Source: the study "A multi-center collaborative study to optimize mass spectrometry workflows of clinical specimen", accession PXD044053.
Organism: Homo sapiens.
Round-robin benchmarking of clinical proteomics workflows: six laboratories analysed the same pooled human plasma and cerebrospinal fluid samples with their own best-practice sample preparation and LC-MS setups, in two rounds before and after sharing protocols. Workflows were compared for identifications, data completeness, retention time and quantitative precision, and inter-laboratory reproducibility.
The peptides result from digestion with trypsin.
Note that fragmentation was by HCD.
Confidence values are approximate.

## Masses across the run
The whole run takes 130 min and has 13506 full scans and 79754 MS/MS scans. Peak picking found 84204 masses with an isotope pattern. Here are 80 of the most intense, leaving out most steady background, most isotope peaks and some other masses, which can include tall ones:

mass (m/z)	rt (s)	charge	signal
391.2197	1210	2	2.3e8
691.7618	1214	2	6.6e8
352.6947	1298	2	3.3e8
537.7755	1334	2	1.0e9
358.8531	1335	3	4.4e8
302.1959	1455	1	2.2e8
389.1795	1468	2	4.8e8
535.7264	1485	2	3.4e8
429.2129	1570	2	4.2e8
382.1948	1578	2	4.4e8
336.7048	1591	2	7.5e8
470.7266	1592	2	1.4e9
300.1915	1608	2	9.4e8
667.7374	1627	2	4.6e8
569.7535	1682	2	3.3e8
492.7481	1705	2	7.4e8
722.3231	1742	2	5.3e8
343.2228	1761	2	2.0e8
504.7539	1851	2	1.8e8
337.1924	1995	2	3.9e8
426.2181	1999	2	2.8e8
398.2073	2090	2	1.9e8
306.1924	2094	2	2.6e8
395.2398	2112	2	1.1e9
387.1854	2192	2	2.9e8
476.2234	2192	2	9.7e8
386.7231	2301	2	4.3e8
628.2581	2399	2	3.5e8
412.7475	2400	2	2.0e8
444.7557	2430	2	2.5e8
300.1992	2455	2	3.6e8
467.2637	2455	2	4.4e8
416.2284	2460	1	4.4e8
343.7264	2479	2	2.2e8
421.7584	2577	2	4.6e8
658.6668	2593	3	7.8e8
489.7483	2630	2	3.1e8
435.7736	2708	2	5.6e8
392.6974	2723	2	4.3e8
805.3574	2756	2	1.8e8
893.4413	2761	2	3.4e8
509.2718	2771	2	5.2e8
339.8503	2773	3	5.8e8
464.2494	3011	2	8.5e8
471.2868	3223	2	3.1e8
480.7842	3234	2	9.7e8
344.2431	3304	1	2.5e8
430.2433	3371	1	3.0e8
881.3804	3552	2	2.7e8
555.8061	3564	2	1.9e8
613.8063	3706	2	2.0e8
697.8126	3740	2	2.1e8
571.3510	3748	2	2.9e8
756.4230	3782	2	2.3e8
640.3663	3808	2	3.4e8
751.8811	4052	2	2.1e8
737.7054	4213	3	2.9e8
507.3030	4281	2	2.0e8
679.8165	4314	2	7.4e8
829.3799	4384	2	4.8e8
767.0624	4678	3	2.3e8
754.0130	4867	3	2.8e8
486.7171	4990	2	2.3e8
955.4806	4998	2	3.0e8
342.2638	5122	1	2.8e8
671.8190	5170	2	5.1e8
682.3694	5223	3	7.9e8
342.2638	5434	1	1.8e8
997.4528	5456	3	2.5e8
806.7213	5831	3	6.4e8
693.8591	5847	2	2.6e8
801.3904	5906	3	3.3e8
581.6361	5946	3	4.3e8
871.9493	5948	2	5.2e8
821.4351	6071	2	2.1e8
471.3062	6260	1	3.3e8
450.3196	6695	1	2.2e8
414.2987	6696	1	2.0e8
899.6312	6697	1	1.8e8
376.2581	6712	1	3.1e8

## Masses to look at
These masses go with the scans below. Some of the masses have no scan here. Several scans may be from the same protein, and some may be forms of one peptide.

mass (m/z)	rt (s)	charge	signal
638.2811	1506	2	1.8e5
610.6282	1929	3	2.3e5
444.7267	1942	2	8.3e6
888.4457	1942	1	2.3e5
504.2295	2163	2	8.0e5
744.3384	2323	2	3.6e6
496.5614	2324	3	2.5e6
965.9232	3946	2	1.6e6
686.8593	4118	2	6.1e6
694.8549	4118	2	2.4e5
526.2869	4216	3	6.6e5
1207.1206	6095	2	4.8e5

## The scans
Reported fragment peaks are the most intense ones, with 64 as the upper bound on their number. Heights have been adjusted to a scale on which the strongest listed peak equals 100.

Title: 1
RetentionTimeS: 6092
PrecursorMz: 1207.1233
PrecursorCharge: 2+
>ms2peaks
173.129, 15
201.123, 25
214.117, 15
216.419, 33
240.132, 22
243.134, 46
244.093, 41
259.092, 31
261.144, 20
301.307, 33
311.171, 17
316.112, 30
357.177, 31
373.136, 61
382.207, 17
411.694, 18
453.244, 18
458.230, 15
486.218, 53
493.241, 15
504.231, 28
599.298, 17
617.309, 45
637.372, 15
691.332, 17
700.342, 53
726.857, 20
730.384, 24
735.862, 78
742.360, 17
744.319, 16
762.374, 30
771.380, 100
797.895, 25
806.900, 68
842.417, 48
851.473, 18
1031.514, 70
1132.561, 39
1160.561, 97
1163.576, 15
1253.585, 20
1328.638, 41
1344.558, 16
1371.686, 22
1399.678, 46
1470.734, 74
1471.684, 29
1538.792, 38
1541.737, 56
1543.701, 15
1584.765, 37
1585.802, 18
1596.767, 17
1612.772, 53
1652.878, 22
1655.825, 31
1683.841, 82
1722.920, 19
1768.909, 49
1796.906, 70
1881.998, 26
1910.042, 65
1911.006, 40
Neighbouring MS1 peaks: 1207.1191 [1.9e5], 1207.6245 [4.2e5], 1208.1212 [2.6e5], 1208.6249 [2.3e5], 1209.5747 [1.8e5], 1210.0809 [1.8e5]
First choice: SLTEEMALREPAAAAAALLGGEEI
Estimated confidence: 0.99
Not ruled out: n/a
Fragment annotation: 261.144 is y_2 +EI; 504.231 is y_5 +GGE; 617.309 is y_6 +L; 730.384 is y_7 +L; 1538.792 is y_16; 1722.920 is y_18 +AL; 1163.576 is y_23++; 201.123 is b_2 +SL; 1031.514 is b_9; 1160.561 is b_10 +E; 1328.638 is b_12 +PA; 1399.678 is b_13 +A; 700.342 is b_13++; 1470.734 is b_14 +A; 735.862 is b_14++; 1541.737 is b_15 +A; 771.380 is b_15++; 1612.772 is b_16 +A; 806.900 is b_16++; 1683.841 is b_17 +A; 842.417 is b_17++; 1796.906 is b_18 +L; 243.134 is y_2-H2O; 486.218 is y_5-H2O; 599.298 is y_6-H2O; 744.319 is b_7-H2O; 691.332 is b_13-H2O++; 726.857 is b_14-H2O++; 762.374 is b_15-H2O++; 797.895 is b_16-H2O++; 1132.561 is b_23-H2O++; 173.129 is a_2; 1371.686 is a_13; 1655.825 is a_17; 1768.909 is a_18; 214.117 is internal-AAA; 240.132 is internal-PAA; 244.093 is internal-GGE; 259.092 is internal-EE; 311.171 is internal-PAAA; 316.112 is internal-GEE; 357.177 is internal-LGGE; 373.136 is internal-GGEE; 382.207 is internal-PAAAA; 453.244 is internal-PAAAAA

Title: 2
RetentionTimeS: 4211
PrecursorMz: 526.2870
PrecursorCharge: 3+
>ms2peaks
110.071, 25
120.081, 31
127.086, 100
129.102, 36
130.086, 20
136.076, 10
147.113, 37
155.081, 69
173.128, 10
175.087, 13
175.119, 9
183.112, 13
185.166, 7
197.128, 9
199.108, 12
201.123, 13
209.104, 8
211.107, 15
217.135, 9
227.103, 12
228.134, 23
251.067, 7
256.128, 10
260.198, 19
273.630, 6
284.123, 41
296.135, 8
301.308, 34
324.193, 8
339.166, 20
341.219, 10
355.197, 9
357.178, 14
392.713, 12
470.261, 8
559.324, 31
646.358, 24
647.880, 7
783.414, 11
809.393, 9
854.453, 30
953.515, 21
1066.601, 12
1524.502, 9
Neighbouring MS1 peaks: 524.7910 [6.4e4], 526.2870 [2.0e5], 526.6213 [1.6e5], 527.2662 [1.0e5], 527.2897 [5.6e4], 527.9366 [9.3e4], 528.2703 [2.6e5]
First choice: GPEVQLVAHSPW[Oxidation]LK
Estimated confidence: 0.65
Not ruled out: GPEVQLVAHSP[Oxidation]WLK, probability 0.10
Fragment annotation (best match): 147.113 is y_1 +K; 260.198 is y_2 +L; 559.324 is y_4 +PW[Oxidation]; 646.358 is y_5 +S; 783.414 is y_6 +H; 854.453 is y_7 +A; 953.515 is y_8 +V; 1066.601 is y_9 +L; 155.081 is b_2 +GP; 284.123 is b_3 +E; 129.102 is y_1-H2O; 130.086 is y_1-NH3; 127.086 is a_2; 256.128 is a_3; 199.108 is internal-PE-CO; 209.104 is internal-AH; 227.103 is internal-PE; 228.134 is internal-VQ; 296.135 is internal-AHS; 339.166 is internal-EVQ-H2O; 341.219 is internal-VQL; 357.178 is internal-EVQ; 470.261 is internal-EVQL; 110.071 is imm(H)

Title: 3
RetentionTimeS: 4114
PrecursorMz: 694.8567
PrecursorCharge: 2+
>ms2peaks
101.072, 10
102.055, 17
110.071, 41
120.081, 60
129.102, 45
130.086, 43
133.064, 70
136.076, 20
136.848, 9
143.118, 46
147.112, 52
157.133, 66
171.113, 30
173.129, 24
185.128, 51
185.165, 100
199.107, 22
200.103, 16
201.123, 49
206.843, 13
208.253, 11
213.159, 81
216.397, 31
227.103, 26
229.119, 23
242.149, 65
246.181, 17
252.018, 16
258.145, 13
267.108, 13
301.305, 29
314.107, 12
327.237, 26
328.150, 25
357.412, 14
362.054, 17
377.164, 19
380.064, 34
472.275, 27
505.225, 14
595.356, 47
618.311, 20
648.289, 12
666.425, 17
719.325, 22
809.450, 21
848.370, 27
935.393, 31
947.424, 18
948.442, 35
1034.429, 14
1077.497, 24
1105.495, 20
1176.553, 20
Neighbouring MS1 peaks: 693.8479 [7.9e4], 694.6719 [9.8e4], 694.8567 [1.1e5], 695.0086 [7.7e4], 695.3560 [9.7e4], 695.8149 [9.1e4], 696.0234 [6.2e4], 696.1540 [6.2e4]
First choice: LVVEW[Oxidation]QLQDDK
Estimated confidence: 0.75
Not ruled out: n/a
Fragment annotation: 147.112 is y_1 +K; 377.164 is y_3 +DD; 505.225 is y_4 +Q; 618.311 is y_5 +L; 948.442 is y_7 +W[Oxidation]Q; 1077.497 is y_8 +E; 1176.553 is y_9 +V; 213.159 is b_2 +LV; 129.102 is y_1-H2O; 130.086 is y_1-NH3; 185.165 is a_2; 101.072 is imm(Q); 102.055 is imm(E)

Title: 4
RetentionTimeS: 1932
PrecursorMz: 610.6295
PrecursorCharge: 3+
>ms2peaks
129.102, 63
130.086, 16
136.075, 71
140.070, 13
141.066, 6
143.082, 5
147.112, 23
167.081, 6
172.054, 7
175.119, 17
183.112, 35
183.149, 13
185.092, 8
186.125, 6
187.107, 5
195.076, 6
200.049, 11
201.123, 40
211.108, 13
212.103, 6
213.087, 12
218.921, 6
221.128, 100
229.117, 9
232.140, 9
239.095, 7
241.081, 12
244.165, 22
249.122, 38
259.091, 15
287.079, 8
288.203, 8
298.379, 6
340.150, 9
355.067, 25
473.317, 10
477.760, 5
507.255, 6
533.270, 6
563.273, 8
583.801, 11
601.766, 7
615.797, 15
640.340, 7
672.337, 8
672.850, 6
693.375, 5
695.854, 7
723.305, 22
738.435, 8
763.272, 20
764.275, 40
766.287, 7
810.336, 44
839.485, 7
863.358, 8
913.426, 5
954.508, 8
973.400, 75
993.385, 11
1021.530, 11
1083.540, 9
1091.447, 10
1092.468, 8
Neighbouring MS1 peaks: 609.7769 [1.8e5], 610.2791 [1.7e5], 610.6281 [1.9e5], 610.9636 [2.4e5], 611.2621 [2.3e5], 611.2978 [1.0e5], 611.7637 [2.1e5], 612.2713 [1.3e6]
First choice: EVEELM[Oxidation]EDTQHK[Carbamidomethyl]LR
Estimated confidence: 0.70
Not ruled out: n/a
Fragment annotation: 175.119 is y_1 +R; 288.203 is y_2 +L; 473.317 is y_3 +K[Carbamidomethyl]; 738.435 is y_5 +QH; 839.485 is y_6 +T; 954.508 is y_7 +D; 477.760 is y_7++; 1083.540 is y_8 +E; 615.797 is y_9++ +M[Oxidation]; 672.337 is y_10++ +L; 229.117 is b_2 +EV; 533.270 is y_8-H2O++; 583.801 is y_9-CH4SO++; 640.340 is y_10-CH4SO++; 211.108 is b_2-H2O; 340.150 is b_3-H2O; 201.123 is a_2

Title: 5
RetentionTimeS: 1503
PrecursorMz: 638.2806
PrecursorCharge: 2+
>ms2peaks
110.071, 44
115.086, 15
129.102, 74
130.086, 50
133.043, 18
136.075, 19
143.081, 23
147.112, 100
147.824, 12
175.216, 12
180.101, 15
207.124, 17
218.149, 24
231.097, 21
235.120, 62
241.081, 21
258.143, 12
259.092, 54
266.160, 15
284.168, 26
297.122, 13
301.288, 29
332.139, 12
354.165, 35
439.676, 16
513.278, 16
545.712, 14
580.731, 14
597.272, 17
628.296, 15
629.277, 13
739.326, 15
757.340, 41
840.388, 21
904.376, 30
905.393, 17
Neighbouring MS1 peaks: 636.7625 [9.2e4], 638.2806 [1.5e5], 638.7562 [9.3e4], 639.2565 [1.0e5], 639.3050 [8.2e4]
First choice: EELM[Oxidation]EDTQHK
Estimated confidence: 0.99
Not ruled out: n/a
Fragment annotation: 147.112 is y_1 +K; 284.168 is y_2 +H; 513.278 is y_4 +TQ; 628.296 is y_5 +D; 757.340 is y_6 +E; 904.376 is y_7 +M[Oxidation]; 259.092 is b_2 +EE; 129.102 is y_1-H2O; 130.086 is y_1-NH3; 266.160 is y_2-H2O; 739.326 is y_6-H2O; 241.081 is b_2-H2O; 354.165 is b_3-H2O; 231.097 is a_2; 629.277 is prec-H2O++; 110.071 is imm(H)

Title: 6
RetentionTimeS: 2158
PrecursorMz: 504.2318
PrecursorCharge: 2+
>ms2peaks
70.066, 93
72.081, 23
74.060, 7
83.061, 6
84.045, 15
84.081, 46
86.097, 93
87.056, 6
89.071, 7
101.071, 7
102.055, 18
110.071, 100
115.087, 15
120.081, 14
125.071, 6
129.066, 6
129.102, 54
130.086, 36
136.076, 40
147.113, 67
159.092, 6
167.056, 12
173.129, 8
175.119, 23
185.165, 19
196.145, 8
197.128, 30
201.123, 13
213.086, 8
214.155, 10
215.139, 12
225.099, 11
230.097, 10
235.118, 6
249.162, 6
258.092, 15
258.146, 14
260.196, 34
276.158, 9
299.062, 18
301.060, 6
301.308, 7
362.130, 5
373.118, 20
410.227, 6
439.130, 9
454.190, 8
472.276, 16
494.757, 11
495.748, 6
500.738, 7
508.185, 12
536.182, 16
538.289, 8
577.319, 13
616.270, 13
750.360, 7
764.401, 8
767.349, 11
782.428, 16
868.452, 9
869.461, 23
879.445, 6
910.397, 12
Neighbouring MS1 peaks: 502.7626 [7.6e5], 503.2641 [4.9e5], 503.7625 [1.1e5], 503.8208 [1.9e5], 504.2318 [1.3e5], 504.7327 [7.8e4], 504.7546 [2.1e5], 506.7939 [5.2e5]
First choice: PC[Carbamidomethyl]DYPDIK
Estimated confidence: 0.99
Not ruled out: n/a
Fragment annotation: 147.113 is y_1 +K; 260.196 is y_2 +I; 472.276 is y_4 +PD; 750.360 is y_6 +DY; 910.397 is y_7 +C[Carbamidomethyl]; 258.092 is b_2 +PC[Carbamidomethyl]; 373.118 is b_3 +D; 536.182 is b_4 +Y; 129.102 is y_1-H2O; 130.086 is y_1-NH3; 230.097 is a_2; 508.185 is a_4; 439.130 is internal-C[Carbamidomethyl]DY; 70.066 is imm(P); 84.081 is imm(K-NH3); 86.097 is imm(L/I); 136.076 is imm(Y)

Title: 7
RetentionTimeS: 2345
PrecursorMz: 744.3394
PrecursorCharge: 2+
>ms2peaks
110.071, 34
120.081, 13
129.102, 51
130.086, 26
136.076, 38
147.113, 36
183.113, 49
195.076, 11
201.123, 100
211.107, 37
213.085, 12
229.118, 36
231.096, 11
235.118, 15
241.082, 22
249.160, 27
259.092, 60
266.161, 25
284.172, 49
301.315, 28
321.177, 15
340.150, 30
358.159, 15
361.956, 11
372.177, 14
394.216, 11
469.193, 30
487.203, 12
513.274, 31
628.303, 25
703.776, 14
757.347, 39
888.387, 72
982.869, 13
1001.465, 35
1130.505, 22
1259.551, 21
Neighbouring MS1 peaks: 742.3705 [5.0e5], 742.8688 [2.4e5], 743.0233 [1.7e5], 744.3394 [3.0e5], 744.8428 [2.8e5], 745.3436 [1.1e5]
Against scan 5, the neutral mass is about 212.12 Da heavier. Recurring here: scan 5's y_1, y_2, y_4, y_5 and y_6.
First choice: EVEELMEDTQHK
Estimated confidence: 0.99
Not ruled out: n/a
Fragment annotation: 147.113 is y_1 +K; 284.172 is y_2 +H; 513.274 is y_4 +TQ; 628.303 is y_5 +D; 757.347 is y_6 +E; 888.387 is y_7 +M; 1001.465 is y_8 +L; 1130.505 is y_9 +E; 1259.551 is y_10 +E; 229.118 is b_2 +EV; 358.159 is b_3 +E; 487.203 is b_4 +E; 129.102 is y_1-H2O; 130.086 is y_1-NH3; 266.161 is y_2-H2O; 394.216 is y_3-H2O; 211.107 is b_2-H2O; 340.150 is b_3-H2O; 469.193 is b_4-H2O; 201.123 is a_2; 231.096 is internal-EE-CO; 241.082 is internal-EE-H2O; 259.092 is internal-EE; 372.177 is internal-EEL; 110.071 is imm(H)

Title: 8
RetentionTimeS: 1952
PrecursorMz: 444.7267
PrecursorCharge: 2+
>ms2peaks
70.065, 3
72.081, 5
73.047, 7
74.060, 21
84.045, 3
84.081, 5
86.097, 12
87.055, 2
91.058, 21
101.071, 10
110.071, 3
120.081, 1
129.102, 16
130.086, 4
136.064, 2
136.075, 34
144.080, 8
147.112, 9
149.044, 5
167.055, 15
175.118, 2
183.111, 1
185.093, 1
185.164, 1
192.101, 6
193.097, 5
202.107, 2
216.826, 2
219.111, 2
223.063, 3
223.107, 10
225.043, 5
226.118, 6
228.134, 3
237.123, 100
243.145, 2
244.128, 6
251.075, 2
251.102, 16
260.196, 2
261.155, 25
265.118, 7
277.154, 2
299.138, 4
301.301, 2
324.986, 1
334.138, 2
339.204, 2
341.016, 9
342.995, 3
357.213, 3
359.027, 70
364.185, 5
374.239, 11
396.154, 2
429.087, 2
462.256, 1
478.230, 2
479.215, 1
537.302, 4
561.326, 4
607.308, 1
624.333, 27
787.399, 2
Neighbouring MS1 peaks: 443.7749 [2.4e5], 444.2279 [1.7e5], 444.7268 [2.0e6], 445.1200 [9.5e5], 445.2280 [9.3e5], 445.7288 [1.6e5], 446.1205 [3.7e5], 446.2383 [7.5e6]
First choice: TYSYLNK
Estimated confidence: 0.99
Not ruled out: n/a
Fragment annotation: 147.112 is y_1 +K; 261.155 is y_2 +N; 374.239 is y_3 +L; 537.302 is y_4 +Y; 624.333 is y_5 +S; 787.399 is y_6 +Y; 265.118 is b_2 +TY; 129.102 is y_1-H2O; 130.086 is y_1-NH3; 243.145 is y_2-H2O; 244.128 is y_2-NH3; 357.213 is y_3-NH3; 607.308 is y_5-NH3; 334.138 is b_3-H2O; 74.060 is a_1; 237.123 is a_2; 223.107 is internal-YS-CO; 228.134 is internal-LN; 251.102 is internal-YS; 277.154 is internal-YL; 364.185 is internal-SYL; 478.230 is internal-SYLN; 84.081 is imm(K-NH3); 86.097 is imm(L/I); 87.055 is imm(N); 136.075 is imm(Y)

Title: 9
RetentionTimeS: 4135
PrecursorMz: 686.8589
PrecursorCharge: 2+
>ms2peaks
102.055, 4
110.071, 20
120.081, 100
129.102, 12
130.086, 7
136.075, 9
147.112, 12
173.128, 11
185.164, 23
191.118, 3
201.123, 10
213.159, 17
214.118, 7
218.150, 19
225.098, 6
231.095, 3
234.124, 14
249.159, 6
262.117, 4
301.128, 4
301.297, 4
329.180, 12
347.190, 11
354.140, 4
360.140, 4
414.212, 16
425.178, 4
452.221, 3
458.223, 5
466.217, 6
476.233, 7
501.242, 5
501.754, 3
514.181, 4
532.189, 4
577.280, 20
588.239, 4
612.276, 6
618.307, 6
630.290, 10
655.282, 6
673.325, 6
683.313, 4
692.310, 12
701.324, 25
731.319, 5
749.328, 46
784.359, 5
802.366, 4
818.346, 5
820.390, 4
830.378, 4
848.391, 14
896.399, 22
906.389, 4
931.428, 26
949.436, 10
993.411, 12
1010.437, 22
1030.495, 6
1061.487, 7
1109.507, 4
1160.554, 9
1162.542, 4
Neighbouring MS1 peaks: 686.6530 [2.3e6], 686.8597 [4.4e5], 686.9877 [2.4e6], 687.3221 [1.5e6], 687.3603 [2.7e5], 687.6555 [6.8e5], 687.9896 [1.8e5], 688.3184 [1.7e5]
First choice: LVVEWQLQDDK
Estimated confidence: 0.90
Not ruled out: n/a
Fragment annotation: 147.112 is y_1 +K; 618.307 is y_5; 1061.487 is y_8 +EWQ; 1160.554 is y_9 +V; 213.159 is b_2 +LV; 129.102 is y_1-H2O; 130.086 is y_1-NH3; 360.140 is y_3-NH3; 185.164 is a_2; 102.055 is imm(E)
Apparently also in the isolation window: LYHSEAFTVNFGDTEEAK (3+, m/z 686.65): 218.150 is y_2; 347.190 is y_3; 414.212 is b_3; 476.233 is y_4; 501.242 is b_4; 577.280 is y_5; 630.290 is b_5; 692.310 is y_6; 701.324 is b_6; 749.328 is y_7; 848.391 is b_7; 896.399 is y_8; 949.436 is b_8; 1010.437 is y_9; 1109.507 is y_10; 1162.542 is b_10

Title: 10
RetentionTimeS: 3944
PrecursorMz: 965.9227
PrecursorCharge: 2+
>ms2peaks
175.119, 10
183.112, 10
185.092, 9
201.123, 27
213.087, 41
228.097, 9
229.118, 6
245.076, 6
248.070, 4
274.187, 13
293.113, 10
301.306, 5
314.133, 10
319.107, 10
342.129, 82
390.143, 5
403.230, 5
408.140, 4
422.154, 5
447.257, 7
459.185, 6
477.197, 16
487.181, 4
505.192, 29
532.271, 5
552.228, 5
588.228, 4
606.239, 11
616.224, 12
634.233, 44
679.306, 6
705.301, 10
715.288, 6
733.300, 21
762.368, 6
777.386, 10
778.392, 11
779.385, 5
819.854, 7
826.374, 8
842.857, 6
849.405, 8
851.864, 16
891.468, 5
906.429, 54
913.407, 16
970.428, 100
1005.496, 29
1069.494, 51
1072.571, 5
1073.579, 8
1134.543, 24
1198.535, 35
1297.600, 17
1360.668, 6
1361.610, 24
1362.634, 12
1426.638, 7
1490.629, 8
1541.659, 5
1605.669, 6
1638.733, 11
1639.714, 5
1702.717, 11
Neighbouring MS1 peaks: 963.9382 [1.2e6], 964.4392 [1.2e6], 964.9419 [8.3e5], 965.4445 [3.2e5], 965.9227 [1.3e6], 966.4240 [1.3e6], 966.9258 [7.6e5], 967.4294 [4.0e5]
First choice: EVPDEYEVGSFM[Oxidation]EEVR
Estimated confidence: 0.99
Not ruled out: n/a
Fragment annotation: 175.119 is y_1 +R; 274.187 is y_2 +V; 403.230 is y_3 +E; 532.271 is y_4 +E; 679.306 is y_5 +M[Oxidation]; 826.374 is y_6 +F; 913.407 is y_7 +S; 970.428 is y_8 +G; 1069.494 is y_9 +V; 1198.535 is y_10 +E; 1361.610 is y_11 +Y; 1605.669 is y_13 +DE; 1702.717 is y_14 +P; 851.864 is y_14++; 229.118 is b_2 +EV; 733.300 is b_6; 849.405 is y_7-CH4SO; 906.429 is y_8-CH4SO; 1005.496 is y_9-CH4SO; 1134.543 is y_10-CH4SO; 1297.600 is y_11-CH4SO; 1426.638 is y_12-CH4SO; 1638.733 is y_14-CH4SO; 842.857 is y_14-H2O++; 552.228 is b_5-H2O; 715.288 is b_6-H2O; 201.123 is a_2; 185.092 is internal-PD-CO; 213.087 is internal-PD; 245.076 is internal-DE; 293.113 is internal-EY; 342.129 is internal-PDE; 408.140 is internal-DEY; 422.154 is internal-EYE; 505.192 is internal-PDEY; 634.233 is internal-PDEYE

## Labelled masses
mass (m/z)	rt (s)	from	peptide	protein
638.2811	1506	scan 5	EELM[Oxidation]EDTQHK	DKK3
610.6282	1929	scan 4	EVEELM[Oxidation]EDTQHK[Carbamidomethyl]LR (uncertain)	DKK3, if the peptide is right
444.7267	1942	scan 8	TYSYLNK	NPC2
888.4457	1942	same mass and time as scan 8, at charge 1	TYSYLNK	NPC2
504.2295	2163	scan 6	PC[Carbamidomethyl]DYPDIK	CFH
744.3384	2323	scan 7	EVEELMEDTQHK	DKK3
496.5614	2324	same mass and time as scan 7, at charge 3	EVEELMEDTQHK	DKK3
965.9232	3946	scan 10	EVPDEYEVGSFM[Oxidation]EEVR	DKK3
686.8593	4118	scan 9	LVVEWQLQDDK	NPC2
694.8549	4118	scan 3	LVVEW[Oxidation]QLQDDK (uncertain)	NPC2, if the peptide is right
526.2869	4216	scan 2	GPEVQLVAHSPW[Oxidation]LK (uncertain)	C4B (or a close relative), if the peptide is right
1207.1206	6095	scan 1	SLTEEMALREPAAAAAALLGGEEI	DKK3

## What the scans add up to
- Scans 1, 5, 7 and 10: 4 peptides of Dickkopf-related protein 3 (DKK3, Q9UBP4). These scans cover residues 53-64, 303-318 and 327-350 of its 350 residues. Scan 4 may belong here too.
- Scans 8 and 9: 2 peptides of NPC intracellular cholesterol transporter 2 (NPC2, P61916). These scans cover residues 106-112 and 124-134 of its 151 residues. Scan 3 may belong here too.